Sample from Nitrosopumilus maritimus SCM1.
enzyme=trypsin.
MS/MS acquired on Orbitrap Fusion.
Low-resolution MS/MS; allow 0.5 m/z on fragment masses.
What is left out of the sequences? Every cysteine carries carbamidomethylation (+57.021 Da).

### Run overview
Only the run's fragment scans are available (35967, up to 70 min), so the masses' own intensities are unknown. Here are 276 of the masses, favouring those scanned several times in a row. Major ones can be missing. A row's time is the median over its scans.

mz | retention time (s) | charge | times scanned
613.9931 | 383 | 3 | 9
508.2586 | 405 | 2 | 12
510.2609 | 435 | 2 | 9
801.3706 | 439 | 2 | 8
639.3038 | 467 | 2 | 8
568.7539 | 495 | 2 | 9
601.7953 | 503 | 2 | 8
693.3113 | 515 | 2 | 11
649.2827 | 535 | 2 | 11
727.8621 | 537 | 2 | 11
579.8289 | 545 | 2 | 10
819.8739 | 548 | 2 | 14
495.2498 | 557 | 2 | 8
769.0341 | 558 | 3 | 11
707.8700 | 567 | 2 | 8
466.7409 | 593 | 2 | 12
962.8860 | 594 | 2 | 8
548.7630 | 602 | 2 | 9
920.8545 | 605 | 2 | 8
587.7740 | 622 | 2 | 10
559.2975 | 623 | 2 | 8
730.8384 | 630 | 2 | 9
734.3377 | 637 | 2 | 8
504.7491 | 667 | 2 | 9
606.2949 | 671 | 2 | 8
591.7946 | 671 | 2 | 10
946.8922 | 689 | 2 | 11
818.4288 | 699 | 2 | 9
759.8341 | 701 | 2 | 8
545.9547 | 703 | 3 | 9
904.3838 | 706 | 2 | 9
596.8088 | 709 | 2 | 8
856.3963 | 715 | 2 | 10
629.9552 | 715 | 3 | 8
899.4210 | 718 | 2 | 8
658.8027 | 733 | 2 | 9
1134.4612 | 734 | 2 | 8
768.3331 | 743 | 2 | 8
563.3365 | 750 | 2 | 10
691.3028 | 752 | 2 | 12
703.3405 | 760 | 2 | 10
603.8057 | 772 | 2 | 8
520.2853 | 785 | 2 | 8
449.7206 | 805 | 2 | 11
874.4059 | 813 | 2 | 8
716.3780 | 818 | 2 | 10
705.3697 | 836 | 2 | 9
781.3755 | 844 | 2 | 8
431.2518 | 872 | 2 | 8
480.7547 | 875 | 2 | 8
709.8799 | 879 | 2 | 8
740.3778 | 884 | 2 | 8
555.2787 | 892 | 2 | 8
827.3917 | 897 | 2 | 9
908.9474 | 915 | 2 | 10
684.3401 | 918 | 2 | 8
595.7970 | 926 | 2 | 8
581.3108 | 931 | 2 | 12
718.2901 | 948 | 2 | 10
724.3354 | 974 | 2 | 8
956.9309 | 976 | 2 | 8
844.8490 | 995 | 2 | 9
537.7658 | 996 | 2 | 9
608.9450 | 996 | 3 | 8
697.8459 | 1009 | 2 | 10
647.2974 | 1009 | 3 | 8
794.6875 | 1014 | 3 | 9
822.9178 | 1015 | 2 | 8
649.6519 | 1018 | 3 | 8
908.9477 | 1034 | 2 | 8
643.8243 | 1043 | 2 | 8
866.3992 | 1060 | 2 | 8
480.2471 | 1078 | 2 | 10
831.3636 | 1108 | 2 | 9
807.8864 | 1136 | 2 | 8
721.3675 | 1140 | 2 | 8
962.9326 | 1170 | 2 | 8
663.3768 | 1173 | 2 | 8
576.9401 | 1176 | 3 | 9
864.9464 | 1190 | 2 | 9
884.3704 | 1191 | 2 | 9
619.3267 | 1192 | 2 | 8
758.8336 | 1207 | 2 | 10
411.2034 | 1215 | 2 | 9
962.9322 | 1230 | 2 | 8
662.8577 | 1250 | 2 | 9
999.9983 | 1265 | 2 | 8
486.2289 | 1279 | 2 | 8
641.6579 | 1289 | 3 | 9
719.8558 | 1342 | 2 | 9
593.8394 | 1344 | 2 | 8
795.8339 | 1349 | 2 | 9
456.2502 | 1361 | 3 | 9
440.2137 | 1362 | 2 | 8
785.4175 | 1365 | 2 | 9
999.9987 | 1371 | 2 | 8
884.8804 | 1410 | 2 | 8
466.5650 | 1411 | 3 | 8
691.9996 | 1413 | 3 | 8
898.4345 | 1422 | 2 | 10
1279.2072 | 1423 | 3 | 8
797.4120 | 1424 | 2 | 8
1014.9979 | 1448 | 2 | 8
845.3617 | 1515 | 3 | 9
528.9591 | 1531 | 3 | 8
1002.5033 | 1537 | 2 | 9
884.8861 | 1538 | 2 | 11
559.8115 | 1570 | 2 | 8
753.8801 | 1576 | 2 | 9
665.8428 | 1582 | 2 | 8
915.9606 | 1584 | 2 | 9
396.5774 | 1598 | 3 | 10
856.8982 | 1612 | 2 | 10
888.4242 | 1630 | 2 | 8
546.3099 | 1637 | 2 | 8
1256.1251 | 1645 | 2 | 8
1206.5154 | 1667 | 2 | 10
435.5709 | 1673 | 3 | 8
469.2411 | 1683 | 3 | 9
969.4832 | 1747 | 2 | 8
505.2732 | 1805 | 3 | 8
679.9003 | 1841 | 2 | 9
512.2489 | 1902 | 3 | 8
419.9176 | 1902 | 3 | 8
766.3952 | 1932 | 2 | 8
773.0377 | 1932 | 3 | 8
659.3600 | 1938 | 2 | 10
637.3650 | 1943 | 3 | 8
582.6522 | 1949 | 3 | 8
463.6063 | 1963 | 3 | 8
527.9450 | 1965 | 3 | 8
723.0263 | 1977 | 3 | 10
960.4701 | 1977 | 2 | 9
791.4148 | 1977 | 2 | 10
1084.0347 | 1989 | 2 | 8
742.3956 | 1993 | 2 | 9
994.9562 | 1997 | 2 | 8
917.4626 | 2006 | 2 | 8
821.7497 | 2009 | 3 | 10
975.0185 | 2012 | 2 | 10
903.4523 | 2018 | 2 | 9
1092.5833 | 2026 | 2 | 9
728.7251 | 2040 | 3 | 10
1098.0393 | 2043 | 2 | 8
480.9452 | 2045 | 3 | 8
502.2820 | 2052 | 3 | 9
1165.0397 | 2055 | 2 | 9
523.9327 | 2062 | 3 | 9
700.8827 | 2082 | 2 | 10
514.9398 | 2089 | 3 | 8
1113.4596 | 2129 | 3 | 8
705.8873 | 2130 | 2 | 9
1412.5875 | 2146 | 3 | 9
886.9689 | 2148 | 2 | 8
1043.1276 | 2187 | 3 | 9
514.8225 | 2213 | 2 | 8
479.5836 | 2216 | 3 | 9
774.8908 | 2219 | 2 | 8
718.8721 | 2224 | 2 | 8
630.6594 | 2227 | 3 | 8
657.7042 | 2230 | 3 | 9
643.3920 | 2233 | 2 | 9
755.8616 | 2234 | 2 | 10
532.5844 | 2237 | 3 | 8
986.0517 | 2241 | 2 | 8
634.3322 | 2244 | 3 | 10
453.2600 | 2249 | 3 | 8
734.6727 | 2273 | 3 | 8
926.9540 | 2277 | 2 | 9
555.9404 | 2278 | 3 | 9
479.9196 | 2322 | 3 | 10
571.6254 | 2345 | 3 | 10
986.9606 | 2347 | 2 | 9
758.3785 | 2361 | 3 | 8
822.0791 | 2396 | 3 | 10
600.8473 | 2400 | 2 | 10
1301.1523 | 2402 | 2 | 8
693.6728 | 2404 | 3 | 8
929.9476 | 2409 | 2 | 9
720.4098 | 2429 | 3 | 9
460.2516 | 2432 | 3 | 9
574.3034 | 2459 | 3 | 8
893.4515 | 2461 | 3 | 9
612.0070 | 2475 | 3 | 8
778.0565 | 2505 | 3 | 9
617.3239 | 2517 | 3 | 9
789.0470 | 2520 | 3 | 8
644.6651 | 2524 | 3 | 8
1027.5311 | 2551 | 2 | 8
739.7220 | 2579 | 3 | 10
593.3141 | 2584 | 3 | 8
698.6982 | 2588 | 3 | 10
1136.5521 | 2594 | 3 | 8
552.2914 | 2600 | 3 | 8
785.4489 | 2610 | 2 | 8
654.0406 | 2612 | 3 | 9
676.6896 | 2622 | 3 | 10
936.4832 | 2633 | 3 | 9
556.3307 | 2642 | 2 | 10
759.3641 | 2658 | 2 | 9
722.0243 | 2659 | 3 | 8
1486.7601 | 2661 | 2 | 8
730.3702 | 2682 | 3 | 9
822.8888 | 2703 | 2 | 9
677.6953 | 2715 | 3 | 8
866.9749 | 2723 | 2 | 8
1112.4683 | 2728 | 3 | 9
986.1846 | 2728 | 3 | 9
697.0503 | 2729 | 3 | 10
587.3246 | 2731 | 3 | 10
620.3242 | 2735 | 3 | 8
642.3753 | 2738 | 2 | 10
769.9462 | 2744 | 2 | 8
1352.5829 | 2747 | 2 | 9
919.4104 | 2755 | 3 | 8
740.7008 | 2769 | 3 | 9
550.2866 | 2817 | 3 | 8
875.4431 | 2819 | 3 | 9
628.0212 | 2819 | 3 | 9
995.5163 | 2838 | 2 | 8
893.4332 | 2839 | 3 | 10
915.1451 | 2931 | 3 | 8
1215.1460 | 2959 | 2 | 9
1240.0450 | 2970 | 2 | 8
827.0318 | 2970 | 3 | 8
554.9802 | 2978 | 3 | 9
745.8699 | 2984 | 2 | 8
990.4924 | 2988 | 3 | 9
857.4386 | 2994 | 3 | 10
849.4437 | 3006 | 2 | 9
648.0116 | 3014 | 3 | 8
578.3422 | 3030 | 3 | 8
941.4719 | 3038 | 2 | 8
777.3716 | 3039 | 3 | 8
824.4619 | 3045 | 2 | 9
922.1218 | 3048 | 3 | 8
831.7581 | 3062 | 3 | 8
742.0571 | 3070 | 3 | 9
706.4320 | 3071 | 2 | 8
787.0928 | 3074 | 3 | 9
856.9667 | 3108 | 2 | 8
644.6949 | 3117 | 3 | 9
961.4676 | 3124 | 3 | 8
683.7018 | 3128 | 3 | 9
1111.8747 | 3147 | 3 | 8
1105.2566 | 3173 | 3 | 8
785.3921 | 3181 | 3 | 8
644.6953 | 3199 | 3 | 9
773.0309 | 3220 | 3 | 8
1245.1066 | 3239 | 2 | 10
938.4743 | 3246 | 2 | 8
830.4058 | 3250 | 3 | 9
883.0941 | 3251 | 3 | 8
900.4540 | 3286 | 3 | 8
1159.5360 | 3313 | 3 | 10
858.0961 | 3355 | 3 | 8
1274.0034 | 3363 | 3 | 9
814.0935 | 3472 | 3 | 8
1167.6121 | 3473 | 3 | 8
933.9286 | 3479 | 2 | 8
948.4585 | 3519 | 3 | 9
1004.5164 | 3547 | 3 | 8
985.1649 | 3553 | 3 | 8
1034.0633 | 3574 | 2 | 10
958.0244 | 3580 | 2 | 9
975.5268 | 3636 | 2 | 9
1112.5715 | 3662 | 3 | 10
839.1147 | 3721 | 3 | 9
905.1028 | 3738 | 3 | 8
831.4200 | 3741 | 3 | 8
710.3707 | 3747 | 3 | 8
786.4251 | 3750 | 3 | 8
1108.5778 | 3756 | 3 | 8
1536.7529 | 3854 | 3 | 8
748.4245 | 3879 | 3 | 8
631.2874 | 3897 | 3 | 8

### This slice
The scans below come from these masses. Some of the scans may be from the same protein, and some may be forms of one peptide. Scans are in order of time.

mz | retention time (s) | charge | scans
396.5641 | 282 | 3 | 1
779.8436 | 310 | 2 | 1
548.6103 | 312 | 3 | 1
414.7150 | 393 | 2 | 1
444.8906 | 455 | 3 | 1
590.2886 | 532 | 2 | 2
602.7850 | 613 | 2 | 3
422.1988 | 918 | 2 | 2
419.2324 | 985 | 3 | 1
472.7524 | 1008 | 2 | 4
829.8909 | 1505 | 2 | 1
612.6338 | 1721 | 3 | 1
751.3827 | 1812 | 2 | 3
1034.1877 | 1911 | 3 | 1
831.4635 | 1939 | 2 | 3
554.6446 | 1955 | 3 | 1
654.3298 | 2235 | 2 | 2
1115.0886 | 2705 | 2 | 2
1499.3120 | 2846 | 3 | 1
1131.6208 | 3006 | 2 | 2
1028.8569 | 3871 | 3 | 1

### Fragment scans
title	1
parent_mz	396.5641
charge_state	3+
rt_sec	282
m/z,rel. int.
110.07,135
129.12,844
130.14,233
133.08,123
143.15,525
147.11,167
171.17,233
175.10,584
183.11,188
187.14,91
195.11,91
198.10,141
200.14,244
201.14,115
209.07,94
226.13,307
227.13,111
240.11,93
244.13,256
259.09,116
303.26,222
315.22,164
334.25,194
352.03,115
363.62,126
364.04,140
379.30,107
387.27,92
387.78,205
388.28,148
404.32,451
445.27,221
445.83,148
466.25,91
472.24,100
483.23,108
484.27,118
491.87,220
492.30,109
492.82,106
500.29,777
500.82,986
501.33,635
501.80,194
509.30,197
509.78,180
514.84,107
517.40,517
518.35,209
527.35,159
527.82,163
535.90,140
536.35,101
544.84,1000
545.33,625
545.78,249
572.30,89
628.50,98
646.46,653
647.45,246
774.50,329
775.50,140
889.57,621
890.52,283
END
Fragment ions:
y1 +R: 175.10
y2 +K: 303.26
y3 +T: 404.32
y4 +L: 517.40
y5 +E: 646.46
y6 +K: 774.50
y6++: 387.78
y7 +D: 889.57
y7++: 445.27
y8++ +Q: 509.30
y9++ +A: 544.84
b2 +VA: 171.17
y3-NH3: 387.27
a2: 143.15
y4 13C: 518.35
y5 13C: 647.45
y6 13C: 775.50
y7 13C: 890.52
Putative peptide: VAQDKELTKR
Match probability: 99%
Could also be: none close
Source protein: 50S ribosomal protein L15e (Nmar_1254, A9A1H1)

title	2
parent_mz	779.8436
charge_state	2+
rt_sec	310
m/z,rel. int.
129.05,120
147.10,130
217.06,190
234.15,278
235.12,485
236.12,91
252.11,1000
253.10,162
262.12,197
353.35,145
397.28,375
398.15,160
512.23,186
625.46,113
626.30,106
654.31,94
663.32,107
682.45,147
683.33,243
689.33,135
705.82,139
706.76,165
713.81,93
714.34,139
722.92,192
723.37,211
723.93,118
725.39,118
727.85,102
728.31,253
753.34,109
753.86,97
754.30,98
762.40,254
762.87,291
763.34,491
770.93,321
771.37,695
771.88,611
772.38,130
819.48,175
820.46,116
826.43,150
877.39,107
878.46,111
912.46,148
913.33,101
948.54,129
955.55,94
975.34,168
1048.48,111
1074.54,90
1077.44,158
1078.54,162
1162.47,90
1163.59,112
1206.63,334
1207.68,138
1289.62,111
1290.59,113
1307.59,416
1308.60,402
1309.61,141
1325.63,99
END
Fragment ions:
y1 +K: 147.10
y3 +YS: 397.28
y4 +D: 512.23
y5 +I: 625.46
y6 +G: 682.45
y7 +H: 819.48
y8 +E: 948.54
y9 +E: 1077.44
y10 +E: 1206.63
y11 +T: 1307.59
y12++ +H: 722.92
b2 +NH: 252.11
b7: 877.39
b10 +GID: 1162.47
b11 +Y: 1325.63
b11++: 663.32
y1-H2O: 129.05
y11-H2O: 1289.62
y11-NH3: 1290.59
b2-NH3: 235.12
y2 or b2-H2O: 234.15
y11++ or b11-H2O++: 654.31
prec-H2O++: 770.93
y7 13C: 820.46
y10 13C: 1207.68
y11 13C: 1308.60
Putative peptide: NHTEEEHGIDYSK
Match probability: 99%
Could also be: none close
Source protein: DUF1059 domain-containing protein (Nmar_0266, A9A334)

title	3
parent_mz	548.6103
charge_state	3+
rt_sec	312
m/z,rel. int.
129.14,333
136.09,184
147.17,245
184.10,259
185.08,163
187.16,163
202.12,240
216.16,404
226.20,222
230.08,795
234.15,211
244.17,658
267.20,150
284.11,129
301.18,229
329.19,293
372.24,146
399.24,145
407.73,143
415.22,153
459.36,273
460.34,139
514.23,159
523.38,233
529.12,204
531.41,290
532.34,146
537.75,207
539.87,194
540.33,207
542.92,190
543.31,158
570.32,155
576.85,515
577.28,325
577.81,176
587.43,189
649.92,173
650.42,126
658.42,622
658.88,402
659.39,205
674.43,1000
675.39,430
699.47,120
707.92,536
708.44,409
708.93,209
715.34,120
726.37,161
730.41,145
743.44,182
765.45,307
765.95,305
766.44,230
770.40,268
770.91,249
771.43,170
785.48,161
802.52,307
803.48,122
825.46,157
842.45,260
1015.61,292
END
Fragment ions:
y1 +K: 147.17
y2 +P: 244.17
y4 +SK: 459.36
y5 +Q: 587.43
y6 +S: 674.43
y7 +Q: 802.52
y9 +NV: 1015.61
y10++ +H: 576.85
y11++ +Y: 658.42
y12++ +V: 707.92
y13++ +D: 765.45
b2 +ND: 230.08
b3 +V: 329.19
b6 +YHN: 743.44
b7 +V: 842.45
y1-H2O: 129.14
y2-H2O: 226.20
y7-NH3: 785.48
b6-NH3: 726.37
a2: 202.12
a3: 301.18
a6: 715.34
y3 or b6++: 372.24
prec-H2O+++: 542.92
imm(Y): 136.09
y6 13C: 675.39
y7 13C: 803.48
Putative peptide: NDVYHNVQSQSKPK
Match probability: 99%
Could also be: none close
Source protein: Ferredoxin (Nmar_1024, A9A3I8)

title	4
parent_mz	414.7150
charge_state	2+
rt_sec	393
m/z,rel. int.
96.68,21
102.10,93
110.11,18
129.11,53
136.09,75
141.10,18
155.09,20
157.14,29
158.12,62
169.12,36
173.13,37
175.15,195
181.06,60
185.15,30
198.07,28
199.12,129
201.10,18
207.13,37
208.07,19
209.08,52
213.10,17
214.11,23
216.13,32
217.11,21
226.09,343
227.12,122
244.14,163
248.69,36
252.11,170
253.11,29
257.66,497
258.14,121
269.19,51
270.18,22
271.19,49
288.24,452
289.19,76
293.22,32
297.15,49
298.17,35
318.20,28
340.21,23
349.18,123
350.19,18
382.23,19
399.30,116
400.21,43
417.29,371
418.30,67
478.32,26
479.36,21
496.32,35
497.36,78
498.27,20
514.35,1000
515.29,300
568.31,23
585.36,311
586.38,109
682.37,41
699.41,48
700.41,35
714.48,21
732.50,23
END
Fragment ions:
y1 +R: 175.15
y2 +L: 288.24
y3 +E: 417.29
y4 +P: 514.35
y4++: 257.66
y5 +A: 585.36
y5++: 293.22
y6 +N: 699.41
b2 +EN: 244.14
y1-H2O: 157.14
y1-NH3: 158.12
y2-NH3: 271.19
y3-H2O: 399.30
y4-H2O: 496.32
y4-NH3: 497.36
y5-NH3: 568.31
y6-NH3: 682.37
b2-H2O: 226.09
b3-H2O: 297.15
a1: 102.10
a2: 216.13
y3 13C: 418.30
y4-NH3 13C: 498.27
y4 13C: 515.29
y5 13C: 586.38
Putative peptide: ENAPELR
Match probability: 99%
Could also be: none close
Source protein: 50S ribosomal protein L15e (Nmar_1254, A9A1H1)

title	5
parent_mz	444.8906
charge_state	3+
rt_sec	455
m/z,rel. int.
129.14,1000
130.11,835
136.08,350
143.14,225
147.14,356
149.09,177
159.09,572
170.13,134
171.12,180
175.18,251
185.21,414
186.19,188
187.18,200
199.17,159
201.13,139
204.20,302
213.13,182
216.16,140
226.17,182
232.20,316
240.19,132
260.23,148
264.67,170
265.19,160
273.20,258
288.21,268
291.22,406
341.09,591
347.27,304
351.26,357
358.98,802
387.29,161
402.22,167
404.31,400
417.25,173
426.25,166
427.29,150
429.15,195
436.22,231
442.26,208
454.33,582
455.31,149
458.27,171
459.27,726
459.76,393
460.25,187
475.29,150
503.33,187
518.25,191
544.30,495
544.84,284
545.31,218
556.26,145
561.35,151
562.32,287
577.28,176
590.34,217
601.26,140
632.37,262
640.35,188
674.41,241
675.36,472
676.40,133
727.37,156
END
Fragment ions:
y1 +K: 147.14
y2 +L: 260.23
y3 +S: 347.27
y4 +G: 404.31
y5 +N: 518.25
y6 +N: 632.37
b5++: 351.26
y1-H2O: 129.14
b2-H2O: 240.19
b4-NH3: 556.26
b3 or y4-NH3: 387.29
imm(W): 159.09
Putative peptide: KEEWQNNGSLK
Match probability: 99%
Could also be: none close
Source protein: Shwachman-Bodian-Diamond syndrome protein (Nmar_0430, A9A5C7)

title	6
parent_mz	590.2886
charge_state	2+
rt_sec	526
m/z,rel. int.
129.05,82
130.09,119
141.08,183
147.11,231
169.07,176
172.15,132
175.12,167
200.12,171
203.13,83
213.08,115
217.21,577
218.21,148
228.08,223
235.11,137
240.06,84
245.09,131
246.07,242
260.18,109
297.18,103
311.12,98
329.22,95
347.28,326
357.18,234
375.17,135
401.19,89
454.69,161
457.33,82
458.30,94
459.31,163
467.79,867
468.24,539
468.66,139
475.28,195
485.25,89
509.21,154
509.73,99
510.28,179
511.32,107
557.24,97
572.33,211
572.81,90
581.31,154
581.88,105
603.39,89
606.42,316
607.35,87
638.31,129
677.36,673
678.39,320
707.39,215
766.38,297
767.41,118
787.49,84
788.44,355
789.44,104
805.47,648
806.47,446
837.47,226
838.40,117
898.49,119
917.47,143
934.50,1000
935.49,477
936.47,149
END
Fragment ions:
y1 +K: 147.11
y2 +I: 260.18
y3 +S: 347.28
y4 +Q: 475.28
y5 +M: 606.42
y6 +A: 677.36
y7 +Q: 805.47
y8 +E: 934.50
y8++: 467.79
b3 +SGT: 246.07
b4 +E: 375.17
y1-NH3: 130.09
y3-H2O: 329.22
y4-H2O: 457.33
y4-NH3: 458.30
y7-NH3: 788.44
y8-NH3: 917.47
b3-H2O: 228.08
b4-H2O: 357.18
b5-H2O: 485.25
b6-NH3: 557.24
prec-H2O++: 581.31
y5 13C: 607.35
y6 13C: 678.39
y7-NH3 13C: 789.44
y8 13C: 935.49
Putative peptide: SGTEQAMQSIK
Match probability: 99%
Could also be: none close
Source protein: Cyclase/dehydrase (Nmar_0596, A9A363)

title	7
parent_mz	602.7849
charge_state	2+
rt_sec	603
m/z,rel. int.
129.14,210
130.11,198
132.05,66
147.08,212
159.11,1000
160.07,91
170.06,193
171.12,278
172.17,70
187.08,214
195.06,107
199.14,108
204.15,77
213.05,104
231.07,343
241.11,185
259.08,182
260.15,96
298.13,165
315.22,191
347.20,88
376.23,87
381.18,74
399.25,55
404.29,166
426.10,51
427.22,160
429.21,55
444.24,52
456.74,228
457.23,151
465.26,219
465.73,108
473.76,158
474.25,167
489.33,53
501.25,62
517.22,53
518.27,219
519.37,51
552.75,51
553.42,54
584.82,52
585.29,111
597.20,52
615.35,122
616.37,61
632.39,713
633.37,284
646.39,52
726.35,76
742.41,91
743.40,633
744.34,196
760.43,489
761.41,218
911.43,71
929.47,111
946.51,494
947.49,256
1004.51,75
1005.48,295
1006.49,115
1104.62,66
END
Compared with scan 5, the neutral mass is about 128.09 Da lighter. Recurring here: scan 5's y1, y3, y4, y5 and y6.
Fragment ions:
y1 +K: 147.08
y3 +SL: 347.20
y4 +G: 404.29
y5 +N: 518.27
y6 +N: 632.39
y7 +Q: 760.43
y8 +W: 946.51
y8++: 473.76
b2 +EE: 259.08
y1-H2O: 129.14
y5-NH3: 501.25
y6-NH3: 615.35
y7-H2O: 742.41
y7-NH3: 743.40
y8-NH3: 929.47
b2-H2O: 241.11
b3-H2O: 427.22
a2: 231.07
imm(W): 159.11
y5 13C: 519.37
y6-NH3 13C: 616.37
y6 13C: 633.37
y7-NH3 13C: 744.34
y7 13C: 761.41
y8 13C: 947.49
Putative peptide: EEWQNNGSLK
Match probability: 99%
Could also be: none close
Source protein: Shwachman-Bodian-Diamond syndrome protein (Nmar_0430, A9A5C7)

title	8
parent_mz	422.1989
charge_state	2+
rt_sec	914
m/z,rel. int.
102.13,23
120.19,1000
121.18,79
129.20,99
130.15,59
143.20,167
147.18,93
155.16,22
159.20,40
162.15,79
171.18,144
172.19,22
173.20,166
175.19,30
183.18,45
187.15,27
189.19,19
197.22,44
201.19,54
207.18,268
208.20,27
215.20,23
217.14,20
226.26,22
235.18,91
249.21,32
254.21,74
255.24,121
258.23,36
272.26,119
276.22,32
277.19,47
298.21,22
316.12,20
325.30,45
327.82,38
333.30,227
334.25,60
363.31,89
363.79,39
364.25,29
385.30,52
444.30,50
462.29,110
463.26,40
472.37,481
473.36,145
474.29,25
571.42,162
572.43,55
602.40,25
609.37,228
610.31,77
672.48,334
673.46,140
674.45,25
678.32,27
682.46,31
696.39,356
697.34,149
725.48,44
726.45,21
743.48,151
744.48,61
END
Fragment ions:
y1 +K: 147.18
y2 +E: 276.22
y3 +G: 333.30
y4 +E: 462.29
y5 +F: 609.37
y6 +S: 696.39
b2 +FS: 235.18
y1-H2O: 129.20
y2-H2O: 258.23
y3-NH3: 316.12
y4-H2O: 444.30
y6-H2O: 678.32
b2-H2O: 217.14
a2: 207.18
y4 13C: 463.26
y5 13C: 610.31
Putative peptide: FSFEGEK
Match probability: 99%
Could also be: none close
Source protein: Shwachman-Bodian-Diamond syndrome protein (Nmar_0430, A9A5C7)

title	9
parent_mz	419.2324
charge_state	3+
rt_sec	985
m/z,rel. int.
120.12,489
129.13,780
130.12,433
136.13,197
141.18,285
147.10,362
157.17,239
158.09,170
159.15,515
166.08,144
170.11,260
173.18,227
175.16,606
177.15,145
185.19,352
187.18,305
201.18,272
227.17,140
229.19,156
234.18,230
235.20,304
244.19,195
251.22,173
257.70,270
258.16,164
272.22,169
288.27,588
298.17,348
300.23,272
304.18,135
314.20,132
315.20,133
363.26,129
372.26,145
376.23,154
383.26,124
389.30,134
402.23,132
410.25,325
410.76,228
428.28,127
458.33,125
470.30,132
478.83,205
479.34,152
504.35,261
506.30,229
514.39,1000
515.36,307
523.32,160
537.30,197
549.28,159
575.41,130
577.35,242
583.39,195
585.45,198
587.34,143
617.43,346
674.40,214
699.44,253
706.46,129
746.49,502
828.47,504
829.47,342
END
Relative to scan 4, this peptide measures about 427.26 Da heavier. Shared peaks include scan 4's y1, y2, y4, y4++, y5 and y6.
Fragment ions:
y1 +R: 175.16
y2 +L: 288.27
y4 +PE: 514.39
y4++: 257.70
y5 +A: 585.45
y6 +N: 699.44
y7 +E: 828.47
y8++ +K: 478.83
b2 +LW: 300.23
b3 +K: 428.28
y1-H2O: 157.17
a2: 272.22
imm(W): 159.15
y4 13C: 515.36
y7 13C: 829.47
Putative peptide: LWKENAPELR
Match probability: 99%
Could also be: none close
Source protein: 50S ribosomal protein L15e (Nmar_1254, A9A1H1)

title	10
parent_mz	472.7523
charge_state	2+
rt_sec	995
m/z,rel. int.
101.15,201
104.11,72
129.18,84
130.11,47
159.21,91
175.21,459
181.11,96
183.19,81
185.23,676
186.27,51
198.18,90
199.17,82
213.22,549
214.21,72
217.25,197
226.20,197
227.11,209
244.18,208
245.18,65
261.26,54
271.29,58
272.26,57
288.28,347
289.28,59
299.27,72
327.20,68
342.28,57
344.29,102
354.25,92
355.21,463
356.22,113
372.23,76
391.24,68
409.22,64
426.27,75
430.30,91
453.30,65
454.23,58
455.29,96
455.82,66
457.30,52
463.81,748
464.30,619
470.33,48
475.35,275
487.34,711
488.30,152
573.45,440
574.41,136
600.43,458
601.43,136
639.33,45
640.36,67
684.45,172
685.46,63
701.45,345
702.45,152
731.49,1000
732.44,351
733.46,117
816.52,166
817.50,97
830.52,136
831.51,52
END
Fragment ions:
y1 +R: 175.21
y2 +I: 288.28
y4 +VW: 573.45
y5 +Q: 701.45
y6 +D: 816.52
b2 +QD: 244.18
b3 +Q: 372.23
y2-NH3: 271.29
y3-NH3: 457.30
y5-NH3: 684.45
b2-H2O: 226.20
b2-NH3: 227.11
b3-H2O: 354.25
b3-NH3: 355.21
b4-H2O: 453.30
b5-H2O: 639.33
b5-NH3: 640.36
a1: 101.15
a3: 344.29
prec-H2O++: 463.81
imm(W): 159.21
b3-NH3 13C: 356.22
y4 13C: 574.41
y5-NH3 13C: 685.46
y5 13C: 702.45
y6 13C: 817.50
Putative peptide: QDQVWIR
Match probability: 99%
Could also be: none close
Source protein: 50S ribosomal protein L15e (Nmar_1254, A9A1H1)

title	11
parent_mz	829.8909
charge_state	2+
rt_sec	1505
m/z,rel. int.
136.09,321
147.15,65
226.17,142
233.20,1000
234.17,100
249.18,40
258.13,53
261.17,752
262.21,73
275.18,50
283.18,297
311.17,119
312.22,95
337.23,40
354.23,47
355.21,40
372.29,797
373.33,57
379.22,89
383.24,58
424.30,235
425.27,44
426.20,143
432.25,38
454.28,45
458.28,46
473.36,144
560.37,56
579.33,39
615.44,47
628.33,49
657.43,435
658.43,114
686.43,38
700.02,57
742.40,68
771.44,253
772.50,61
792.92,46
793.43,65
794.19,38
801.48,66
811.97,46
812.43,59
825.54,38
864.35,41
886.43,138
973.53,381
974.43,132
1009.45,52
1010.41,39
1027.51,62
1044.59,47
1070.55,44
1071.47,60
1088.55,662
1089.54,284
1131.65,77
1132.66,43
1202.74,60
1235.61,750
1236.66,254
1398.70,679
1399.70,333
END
Fragment ions:
y1 +K: 147.15
y2 +Q: 275.18
y3 +P: 372.29
y4 +T: 473.36
y5 +S: 560.37
y6 +P: 657.43
y7 +N: 771.44
y8 +D: 886.43
y9 +S: 973.53
y10 +D: 1088.55
y11 +F: 1235.61
y12 +Y: 1398.70
y12++: 700.02
b2 +FI: 261.17
b3 +Y: 424.30
b5 +FD: 686.43
y2-NH3: 258.13
y3-H2O: 354.23
y10-H2O: 1070.55
a2: 233.20
imm(Y): 136.09
y3 13C: 373.33
b3 13C: 425.27
y7 13C: 772.50
y9 13C: 974.43
y10 13C: 1089.54
y11 13C: 1236.66
y12 13C: 1399.70
Putative peptide: FIYFDSDNPSTPQK
Match probability: 99%
Could also be: none close
Source protein: Uncharacterized protein (Nmar_1074, A9A4J2)

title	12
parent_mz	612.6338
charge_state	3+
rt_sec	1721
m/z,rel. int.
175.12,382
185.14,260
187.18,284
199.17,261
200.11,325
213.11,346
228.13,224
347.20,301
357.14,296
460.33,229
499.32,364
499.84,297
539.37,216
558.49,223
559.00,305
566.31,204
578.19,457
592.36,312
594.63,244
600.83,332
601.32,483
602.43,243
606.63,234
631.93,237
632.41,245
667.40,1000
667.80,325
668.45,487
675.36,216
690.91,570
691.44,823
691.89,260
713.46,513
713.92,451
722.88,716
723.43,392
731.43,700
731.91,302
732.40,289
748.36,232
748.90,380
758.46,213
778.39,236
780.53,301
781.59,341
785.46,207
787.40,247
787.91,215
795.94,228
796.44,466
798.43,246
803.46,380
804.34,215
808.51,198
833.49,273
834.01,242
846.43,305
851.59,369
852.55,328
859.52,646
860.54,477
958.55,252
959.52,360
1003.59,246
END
Compared with scan 6, the neutral mass is about 656.32 Da heavier. Shifted by that mass, divided by the ion's charge: scan 6's y1 to 803.46 (y6 here), y3 to 1003.59 (y8 here), y8++ to 795.94 (y13++ here).
Fragment ions:
y1 +R: 175.12
y5: 675.36
y6 +K: 803.46
y8 +SI: 1003.59
y9++ +Q: 566.31
y10++ +M: 631.93
y11++ +A: 667.40
y12++ +Q: 731.43
y13++ +E: 795.94
y14++ +T: 846.43
b8: 833.49
y6-H2O: 785.46
b3-H2O: 228.13
b4-H2O: 357.14
y6 13C: 804.34
Putative peptide: SGTEQAMQSIKEEIER
Match probability: 99%
Could also be: none close
Source protein: Cyclase/dehydrase (Nmar_0596, A9A363)

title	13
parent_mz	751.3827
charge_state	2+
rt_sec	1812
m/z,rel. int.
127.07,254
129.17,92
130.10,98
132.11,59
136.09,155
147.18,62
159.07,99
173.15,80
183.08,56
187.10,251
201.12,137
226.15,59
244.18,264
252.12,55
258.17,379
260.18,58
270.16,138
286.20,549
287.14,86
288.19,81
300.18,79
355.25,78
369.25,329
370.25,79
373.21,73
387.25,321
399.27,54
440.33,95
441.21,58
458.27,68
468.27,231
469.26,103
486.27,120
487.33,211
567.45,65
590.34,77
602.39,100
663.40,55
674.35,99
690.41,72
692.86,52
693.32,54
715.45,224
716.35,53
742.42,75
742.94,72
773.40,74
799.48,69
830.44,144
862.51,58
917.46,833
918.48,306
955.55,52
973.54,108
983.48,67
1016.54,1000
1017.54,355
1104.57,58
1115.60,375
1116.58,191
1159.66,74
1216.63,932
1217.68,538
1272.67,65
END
Fragment ions:
y1 +K: 147.18
y2 +P: 244.18
y3 +E: 373.21
y4 +N: 487.33
y5 +D: 602.39
y6 +I: 715.45
y7 +D: 830.44
y8 +S: 917.46
y9 +V: 1016.54
y10 +V: 1115.60
y11 +T: 1216.63
b2 +VW: 286.20
b3 +T: 387.25
b4 +V: 486.27
y1-H2O: 129.17
y1-NH3: 130.10
y2-H2O: 226.15
y3-H2O: 355.25
y12-H2O++: 692.86
b3-H2O: 369.25
b4-H2O: 468.27
b5-H2O: 567.45
a2: 258.17
a4: 458.27
prec-H2O++: 742.42
imm(W): 159.07
y6 13C: 716.35
y8 13C: 918.48
y9 13C: 1017.54
y10 13C: 1116.58
y11 13C: 1217.68
Putative peptide: VWTVVSDIDNEPK
Match probability: 99%
Could also be: none close
Source protein: Cyclase/dehydrase (Nmar_0596, A9A363)

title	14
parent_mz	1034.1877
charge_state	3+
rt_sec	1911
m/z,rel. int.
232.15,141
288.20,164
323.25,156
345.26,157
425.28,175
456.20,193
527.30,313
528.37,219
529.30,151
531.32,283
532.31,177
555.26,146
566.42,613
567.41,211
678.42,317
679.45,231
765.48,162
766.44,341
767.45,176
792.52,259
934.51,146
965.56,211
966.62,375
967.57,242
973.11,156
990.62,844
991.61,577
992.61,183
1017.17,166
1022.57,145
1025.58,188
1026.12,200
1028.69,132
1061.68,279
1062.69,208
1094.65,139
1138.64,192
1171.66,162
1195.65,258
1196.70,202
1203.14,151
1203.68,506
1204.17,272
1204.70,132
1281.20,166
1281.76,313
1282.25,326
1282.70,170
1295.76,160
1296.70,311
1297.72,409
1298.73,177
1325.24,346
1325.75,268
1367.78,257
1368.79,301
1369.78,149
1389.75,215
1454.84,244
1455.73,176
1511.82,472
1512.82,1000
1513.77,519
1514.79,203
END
Fragment ions:
y5: 566.42
y7 +PE: 792.52
y9 +PT: 990.62
y10 +A: 1061.68
y10++: 531.32
y23++: 1203.14
y25++ +GV: 1281.20
y28+++ +TFS: 966.62
y11-H2O: 1171.66
b3-H2O: 288.20
a4: 425.28
b7-H2O or y6-NH3: 678.42
y5 13C: 567.41
y9 13C: 991.61
y10 13C: 1062.69
Putative peptide: FGTFSGVNM(+15.99)TVEGVAAQAQQAPTPEPPKPK
Match probability: 60%
Could also be: none close
Source protein: Trans-sialidase (Nmar_0558, A9A241), if the peptide is right

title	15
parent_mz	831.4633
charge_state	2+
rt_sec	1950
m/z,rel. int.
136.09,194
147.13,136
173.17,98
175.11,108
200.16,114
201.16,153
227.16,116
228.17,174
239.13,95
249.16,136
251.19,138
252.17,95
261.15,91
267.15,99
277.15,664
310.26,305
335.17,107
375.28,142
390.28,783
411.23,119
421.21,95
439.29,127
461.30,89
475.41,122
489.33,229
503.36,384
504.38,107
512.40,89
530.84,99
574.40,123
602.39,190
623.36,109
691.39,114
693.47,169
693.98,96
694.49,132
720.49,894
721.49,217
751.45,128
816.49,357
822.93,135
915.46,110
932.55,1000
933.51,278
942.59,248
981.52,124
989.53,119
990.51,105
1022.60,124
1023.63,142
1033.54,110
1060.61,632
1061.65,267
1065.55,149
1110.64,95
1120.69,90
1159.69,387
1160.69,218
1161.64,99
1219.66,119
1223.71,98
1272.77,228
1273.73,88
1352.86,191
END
Fragment ions:
y1 +K: 147.13
y2 +Y: 310.26
y3 +E: 439.29
y5 +AL: 623.36
y6 +P: 720.49
y8 +PD: 932.55
y9 +K: 1060.61
y9++: 530.84
y10 +V: 1159.69
y11 +L: 1272.77
y12++ +I: 693.47
b2 +FE: 277.15
b3 +I: 390.28
b4 +L: 503.36
b5 +V: 602.39
b8 +KPD: 942.59
b10 +PA: 1110.64
b11 +L: 1223.71
b12 +E: 1352.86
y8-NH3: 915.46
b9-NH3: 1022.60
a2: 249.16
a4: 475.41
a5: 574.40
imm(Y): 136.09
b4 13C: 504.38
y6 13C: 721.49
y8 13C: 933.51
y9 13C: 1061.65
y10 13C: 1160.69
y11 13C: 1273.73
Putative peptide: FEILVKPDPALEYK
Match probability: 99%
Could also be: none close
Source protein: Shwachman-Bodian-Diamond syndrome protein (Nmar_0430, A9A5C7)

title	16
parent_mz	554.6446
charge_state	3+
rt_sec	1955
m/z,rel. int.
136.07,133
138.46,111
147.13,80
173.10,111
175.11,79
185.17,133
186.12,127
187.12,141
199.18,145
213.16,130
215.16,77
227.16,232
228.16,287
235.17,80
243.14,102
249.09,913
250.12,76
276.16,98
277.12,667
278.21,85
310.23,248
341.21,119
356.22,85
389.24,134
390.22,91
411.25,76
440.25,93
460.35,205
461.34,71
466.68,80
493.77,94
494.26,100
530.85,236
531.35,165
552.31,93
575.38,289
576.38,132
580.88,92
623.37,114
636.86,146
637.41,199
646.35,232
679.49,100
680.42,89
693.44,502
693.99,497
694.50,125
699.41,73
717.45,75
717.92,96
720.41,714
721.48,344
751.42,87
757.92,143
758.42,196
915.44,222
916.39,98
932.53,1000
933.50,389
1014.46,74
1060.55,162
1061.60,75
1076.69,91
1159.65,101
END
Same neutral mass as scan 15, in a different charge state and at about the same time. The peaks in common include that scan's y2, y5, y6, y8, y9, y9++, y10 and y12++.
Fragment ions:
y1 +K: 147.13
y2 +Y: 310.23
y4 +LE: 552.31
y5 +A: 623.37
y6 +P: 720.41
y8 +PD: 932.53
y8++: 466.68
y9 +K: 1060.55
y9++: 530.85
y10 +V: 1159.65
y11++ +L: 636.86
y12++ +I: 693.44
y13++ +E: 757.92
b2 +FE: 277.12
y8-NH3: 915.44
a2: 249.09
imm(Y): 136.07
y6 13C: 721.48
y8-NH3 13C: 916.39
y8 13C: 933.50
y9 13C: 1061.60
Putative peptide: FEILVKPDPALEYK
Match probability: 99%
Could also be: none close
Source protein: Shwachman-Bodian-Diamond syndrome protein (Nmar_0430, A9A5C7)

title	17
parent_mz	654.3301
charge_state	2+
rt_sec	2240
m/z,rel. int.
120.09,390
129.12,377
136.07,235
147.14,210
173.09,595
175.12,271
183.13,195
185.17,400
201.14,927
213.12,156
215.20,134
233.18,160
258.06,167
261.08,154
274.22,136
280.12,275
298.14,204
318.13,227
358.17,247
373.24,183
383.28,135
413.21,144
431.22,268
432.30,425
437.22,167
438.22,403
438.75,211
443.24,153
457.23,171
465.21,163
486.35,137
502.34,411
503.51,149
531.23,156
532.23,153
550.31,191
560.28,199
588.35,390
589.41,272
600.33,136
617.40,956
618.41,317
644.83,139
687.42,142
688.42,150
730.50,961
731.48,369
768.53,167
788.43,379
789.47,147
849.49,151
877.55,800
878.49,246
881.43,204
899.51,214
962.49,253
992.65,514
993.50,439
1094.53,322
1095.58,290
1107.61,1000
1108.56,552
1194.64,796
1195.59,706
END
Fragment ions:
y1 +R: 175.12
y2 +V: 274.22
y3 +V: 373.24
y4 +E: 502.34
y5 +D: 617.40
y6 +I: 730.50
y7 +F: 877.55
y8 +D: 992.65
y9 +D: 1107.61
y10 +S: 1194.64
b2 +LS: 201.14
b4 +DD: 431.22
y5-NH3: 600.33
b2-H2O: 183.13
b3-H2O: 298.14
b4-H2O: 413.21
b5-H2O: 560.28
b7-H2O: 788.43
a2: 173.09
a5: 550.31
imm(F): 120.09
y4 13C: 503.51
y5 13C: 618.41
y6 13C: 731.48
b7-H2O 13C: 789.47
y7 13C: 878.49
y9 13C: 1108.56
y10 13C: 1195.59
Putative peptide: LSDDFIDEVVR
Match probability: 99%
Could also be: none close
Source protein: Uncharacterized protein (Nmar_1074, A9A4J2)

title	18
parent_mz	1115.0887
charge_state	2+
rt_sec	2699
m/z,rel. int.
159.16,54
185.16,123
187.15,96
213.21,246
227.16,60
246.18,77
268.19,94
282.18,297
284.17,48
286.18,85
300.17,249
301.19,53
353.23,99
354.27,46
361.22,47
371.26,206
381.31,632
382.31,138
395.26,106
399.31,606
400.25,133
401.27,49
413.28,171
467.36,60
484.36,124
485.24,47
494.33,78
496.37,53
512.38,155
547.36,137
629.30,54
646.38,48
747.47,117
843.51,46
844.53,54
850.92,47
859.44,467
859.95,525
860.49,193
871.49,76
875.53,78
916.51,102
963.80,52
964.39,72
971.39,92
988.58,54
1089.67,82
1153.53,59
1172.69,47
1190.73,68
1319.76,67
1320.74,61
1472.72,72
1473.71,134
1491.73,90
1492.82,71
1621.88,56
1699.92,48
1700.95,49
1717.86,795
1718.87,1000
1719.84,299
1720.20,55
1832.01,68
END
Fragment ions:
y2 +VK: 246.18
y3 +D: 361.22
y4 +W: 547.36
y5 +V: 646.38
y6 +T: 747.47
y7 +Q: 875.53
y8 +L: 988.58
y9 +T: 1089.67
y10 +T: 1190.73
y11 +E: 1319.76
y13 +GD: 1491.73
y15 +PE: 1717.86
y15++: 859.44
b2 +IV: 213.21
b3 +S: 300.17
b4 +V: 399.31
b5 +I: 512.38
y5-NH3: 629.30
y10-H2O: 1172.69
y13-H2O: 1473.71
y15-H2O: 1699.92
b3-H2O: 282.18
b4-H2O: 381.31
b5-H2O: 494.33
a2: 185.16
a4: 371.26
a5: 484.36
imm(W): 159.16
b4-H2O 13C: 382.31
b4 13C: 400.25
y11 13C: 1320.74
y13 13C: 1492.82
y15-H2O 13C: 1700.95
y15 13C: 1718.87
Putative peptide: IVSVIPEGDETTLQTVWDVK
Match probability: 99%
Could also be: none close
Source protein: Cyclase/dehydrase (Nmar_0596, A9A363)

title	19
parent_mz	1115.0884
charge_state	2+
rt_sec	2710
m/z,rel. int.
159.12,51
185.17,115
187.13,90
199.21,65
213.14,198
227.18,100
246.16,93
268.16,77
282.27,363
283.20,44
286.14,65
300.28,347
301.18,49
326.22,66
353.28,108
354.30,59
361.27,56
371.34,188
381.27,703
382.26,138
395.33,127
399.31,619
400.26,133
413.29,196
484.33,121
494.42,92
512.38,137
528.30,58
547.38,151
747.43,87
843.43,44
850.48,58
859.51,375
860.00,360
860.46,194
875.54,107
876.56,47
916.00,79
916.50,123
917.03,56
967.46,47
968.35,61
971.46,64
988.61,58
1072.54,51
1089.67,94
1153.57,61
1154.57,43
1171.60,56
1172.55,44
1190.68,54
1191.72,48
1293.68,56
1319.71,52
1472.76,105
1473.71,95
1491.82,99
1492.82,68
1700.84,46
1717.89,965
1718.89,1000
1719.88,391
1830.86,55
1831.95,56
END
The same precursor as scan 18 and at about the same time. Shared peaks include that scan's y7, y8, y9, y10, y11, y13, y15 and y15++.
Fragment ions:
y2 +VK: 246.16
y3 +D: 361.27
y4 +W: 547.38
y6 +TV: 747.43
y7 +Q: 875.54
y8 +L: 988.61
y9 +T: 1089.67
y10 +T: 1190.68
y11 +E: 1319.71
y13 +GD: 1491.82
y15 +PE: 1717.89
y15++: 859.51
y16 +I: 1830.86
y16++: 916.00
b2 +IV: 213.14
b3 +S: 300.28
b4 +V: 399.31
b5 +I: 512.38
y9-NH3: 1072.54
y15-NH3: 1700.84
y15-H2O++: 850.48
b3-H2O: 282.27
b4-H2O: 381.27
b5-H2O: 494.42
a2: 185.17
a4: 371.34
a5: 484.33
imm(W): 159.12
b4-H2O 13C: 382.26
b4 13C: 400.26
y7 13C: 876.56
y10 13C: 1191.72
y13 13C: 1492.82
y15 13C: 1718.89
y16 13C: 1831.95
Putative peptide: IVSVIPEGDETTLQTVWDVK
Match probability: 98%
Could also be: none close
Source protein: Cyclase/dehydrase (Nmar_0596, A9A363)

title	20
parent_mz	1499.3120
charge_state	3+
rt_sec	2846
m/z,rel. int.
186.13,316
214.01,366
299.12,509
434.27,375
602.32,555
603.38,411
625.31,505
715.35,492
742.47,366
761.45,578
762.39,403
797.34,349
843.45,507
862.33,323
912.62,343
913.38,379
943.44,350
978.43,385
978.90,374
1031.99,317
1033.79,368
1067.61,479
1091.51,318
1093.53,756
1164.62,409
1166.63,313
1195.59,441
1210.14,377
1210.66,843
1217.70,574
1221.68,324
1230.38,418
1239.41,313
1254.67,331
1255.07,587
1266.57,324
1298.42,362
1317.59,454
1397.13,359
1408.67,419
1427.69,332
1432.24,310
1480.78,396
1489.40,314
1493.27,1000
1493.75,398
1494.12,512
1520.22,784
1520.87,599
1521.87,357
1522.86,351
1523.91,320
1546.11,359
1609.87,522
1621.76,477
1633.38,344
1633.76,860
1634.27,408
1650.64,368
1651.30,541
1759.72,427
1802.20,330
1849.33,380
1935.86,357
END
Fragment ions:
y5: 625.31
y31++: 1849.33
b9++: 602.32
prec-H2O+++: 1493.27
Putative peptide: CRDYGFECDFVADGETEQVIENFRNHTEEEHGIDYSK
Match probability: 60%
Could also be: none close
Source protein: DUF1059 domain-containing protein (Nmar_0266, A9A334), if the peptide is right

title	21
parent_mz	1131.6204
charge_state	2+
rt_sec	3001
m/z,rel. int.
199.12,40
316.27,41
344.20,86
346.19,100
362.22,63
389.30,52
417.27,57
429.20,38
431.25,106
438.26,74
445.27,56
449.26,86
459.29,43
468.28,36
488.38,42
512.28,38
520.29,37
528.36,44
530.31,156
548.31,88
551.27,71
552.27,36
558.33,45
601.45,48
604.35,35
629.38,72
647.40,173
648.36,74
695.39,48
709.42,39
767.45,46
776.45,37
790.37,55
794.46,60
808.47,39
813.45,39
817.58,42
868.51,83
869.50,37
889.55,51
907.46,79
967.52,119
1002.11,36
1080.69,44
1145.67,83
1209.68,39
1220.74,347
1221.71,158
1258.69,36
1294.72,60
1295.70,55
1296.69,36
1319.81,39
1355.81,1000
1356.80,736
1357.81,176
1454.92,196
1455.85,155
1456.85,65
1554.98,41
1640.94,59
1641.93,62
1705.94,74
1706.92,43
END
Fragment ions:
y3 +LEK: 389.30
y4 +V: 488.38
y5 +I: 601.45
y7 +SE: 817.58
y11: 1145.67
y12 +L: 1258.69
y13 +P: 1355.81
y14 +V: 1454.92
y16 +SV: 1640.94
b4: 459.29
b6 +YS: 709.42
b7 +V: 808.47
b8 +V: 907.46
b5-H2O: 604.35
b7-H2O: 790.37
b8-H2O: 889.55
a4: 431.25
y13 13C: 1356.80
y14 13C: 1455.85
y16 13C: 1641.93
Putative peptide: FLPTYSVVPLGGDVSEIVLEK
Match probability: 99%
Could also be: none close
Source protein: Uncharacterized protein (Nmar_1074, A9A4J2)

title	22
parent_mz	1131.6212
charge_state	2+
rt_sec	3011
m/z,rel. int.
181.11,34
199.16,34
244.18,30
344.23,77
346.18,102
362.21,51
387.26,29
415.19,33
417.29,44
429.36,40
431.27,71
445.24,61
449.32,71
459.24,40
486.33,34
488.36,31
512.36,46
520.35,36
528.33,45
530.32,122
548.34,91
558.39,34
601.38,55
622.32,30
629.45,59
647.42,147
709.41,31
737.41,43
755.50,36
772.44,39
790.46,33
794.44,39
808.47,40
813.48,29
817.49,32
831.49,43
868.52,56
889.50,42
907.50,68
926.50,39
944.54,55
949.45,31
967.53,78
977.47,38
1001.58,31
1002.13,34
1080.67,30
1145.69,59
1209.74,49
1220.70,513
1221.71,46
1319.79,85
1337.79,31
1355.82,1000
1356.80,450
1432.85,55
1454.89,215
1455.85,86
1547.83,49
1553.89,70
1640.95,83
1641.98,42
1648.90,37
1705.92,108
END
Same precursor as scan 21 and at about the same time. Shared peaks include that scan's b8, y4, y5, y7, y11, y13, y14 and y16.
Fragment ions:
y4: 488.36
y5 +I: 601.38
y7 +SE: 817.49
y11: 1145.69
y13 +PL: 1355.82
y14 +V: 1454.89
y15 +V: 1553.89
y16 +S: 1640.95
y19++ +PTY: 1001.58
b4: 459.24
b5 +Y: 622.32
b6 +S: 709.41
b7 +V: 808.47
b8 +V: 907.50
y13-H2O: 1337.79
b2-NH3: 244.18
b7-H2O: 790.46
b8-H2O: 889.50
a4: 431.27
y13 13C: 1356.80
y14 13C: 1455.85
y16 13C: 1641.98
Putative peptide: FLPTYSVVPLGGDVSEIVLEK
Match probability: 98%
Could also be: none close
Source protein: Uncharacterized protein (Nmar_1074, A9A4J2)

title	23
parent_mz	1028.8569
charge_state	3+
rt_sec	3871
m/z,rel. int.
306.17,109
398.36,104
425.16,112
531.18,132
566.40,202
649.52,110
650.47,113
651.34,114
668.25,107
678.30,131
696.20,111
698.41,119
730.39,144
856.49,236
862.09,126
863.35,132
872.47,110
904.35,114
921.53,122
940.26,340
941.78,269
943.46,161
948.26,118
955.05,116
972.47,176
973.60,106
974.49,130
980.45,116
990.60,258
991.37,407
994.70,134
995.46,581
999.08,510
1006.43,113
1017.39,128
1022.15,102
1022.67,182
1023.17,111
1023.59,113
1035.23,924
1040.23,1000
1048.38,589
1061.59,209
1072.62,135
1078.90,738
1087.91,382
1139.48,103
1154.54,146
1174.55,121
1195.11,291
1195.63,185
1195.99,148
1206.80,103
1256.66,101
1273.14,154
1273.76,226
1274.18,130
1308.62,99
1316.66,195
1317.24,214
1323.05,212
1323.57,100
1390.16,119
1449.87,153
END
Fragment ions:
y5: 566.40
y9: 990.60
y10 +A: 1061.59
y19++: 972.47
y20++ +V: 1022.15
y21++ +T: 1072.62
y23++ +NM: 1195.11
y25++ +GV: 1273.14
y26++ +S: 1316.66
y27++ +F: 1390.16
b3 +FGT: 306.17
b21++: 1048.38
b26++: 1308.62
prec-H2O+++: 1023.17
Putative peptide: FGTFSGVNMTVEGVAAQAQQAPTPEPPKPK
Match probability: 90%
Could also be: none close
Source protein: Trans-sialidase (Nmar_0558, A9A241)

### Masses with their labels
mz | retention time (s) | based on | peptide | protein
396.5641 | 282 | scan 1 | VAQDKELTKR | 50S ribosomal protein L15e (A9A1H1)
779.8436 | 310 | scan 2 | NHTEEEHGIDYSK | DUF1059 domain-containing protein (A9A334)
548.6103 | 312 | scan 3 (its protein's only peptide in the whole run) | NDVYHNVQSQSKPK | Ferredoxin (A9A3I8) (rests on one peptide)
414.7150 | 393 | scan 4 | ENAPELR | 50S ribosomal protein L15e (A9A1H1)
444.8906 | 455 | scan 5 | KEEWQNNGSLK | Shwachman-Bodian-Diamond syndrome protein (A9A5C7)
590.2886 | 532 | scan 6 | SGTEQAMQSIK | Cyclase/dehydrase (A9A363)
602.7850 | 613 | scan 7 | EEWQNNGSLK | Shwachman-Bodian-Diamond syndrome protein (A9A5C7)
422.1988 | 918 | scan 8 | FSFEGEK | Shwachman-Bodian-Diamond syndrome protein (A9A5C7)
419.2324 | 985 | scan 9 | LWKENAPELR | 50S ribosomal protein L15e (A9A1H1)
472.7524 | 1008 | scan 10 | QDQVWIR | 50S ribosomal protein L15e (A9A1H1)
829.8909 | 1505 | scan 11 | FIYFDSDNPSTPQK | Uncharacterized protein (A9A4J2)
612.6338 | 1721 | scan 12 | SGTEQAMQSIKEEIER | Cyclase/dehydrase (A9A363)
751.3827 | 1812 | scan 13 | VWTVVSDIDNEPK | Cyclase/dehydrase (A9A363)
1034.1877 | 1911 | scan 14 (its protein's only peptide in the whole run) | FGTFSGVNM(+15.99)TVEGVAAQAQQAPTPEPPKPK (uncertain) | Trans-sialidase (A9A241), if the peptide is right (rests on one peptide)
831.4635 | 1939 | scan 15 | FEILVKPDPALEYK | Shwachman-Bodian-Diamond syndrome protein (A9A5C7)
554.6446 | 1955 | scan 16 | FEILVKPDPALEYK | Shwachman-Bodian-Diamond syndrome protein (A9A5C7)
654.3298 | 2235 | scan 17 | LSDDFIDEVVR | Uncharacterized protein (A9A4J2)
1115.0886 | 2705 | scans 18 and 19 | IVSVIPEGDETTLQTVWDVK | Cyclase/dehydrase (A9A363)
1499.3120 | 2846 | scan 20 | CRDYGFECDFVADGETEQVIENFRNHTEEEHGIDYSK (uncertain) | DUF1059 domain-containing protein (A9A334), if the peptide is right
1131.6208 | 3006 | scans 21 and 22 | FLPTYSVVPLGGDVSEIVLEK | Uncharacterized protein (A9A4J2)
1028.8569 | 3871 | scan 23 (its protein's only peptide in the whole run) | FGTFSGVNMTVEGVAAQAQQAPTPEPPKPK | Trans-sialidase (A9A241) (rests on one peptide)

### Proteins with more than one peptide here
- Scans 1, 4, 9 and 10: 4 peptides of 50S ribosomal protein L15e (Nmar_1254, A9A1H1). These scans cover residues 8-24 and 140-149 of its 154 residues.
- Scans 5, 7, 8, 15 and 16: 4 peptides of Shwachman-Bodian-Diamond syndrome protein (Nmar_0430, A9A5C7). These scans cover residues 9-29 and 187-197 of its 228 residues.
- Scans 6, 12, 13, 18 and 19: 4 peptides of Cyclase/dehydrase (Nmar_0596, A9A363). These scans cover residues 17-29, 86-105 and 123-138 of its 138 residues.
- Scans 11, 17, 21 and 22: 3 peptides of Uncharacterized protein (Nmar_1074, A9A4J2). These scans cover residues 32-52, 211-221 and 335-348 of its 389 residues.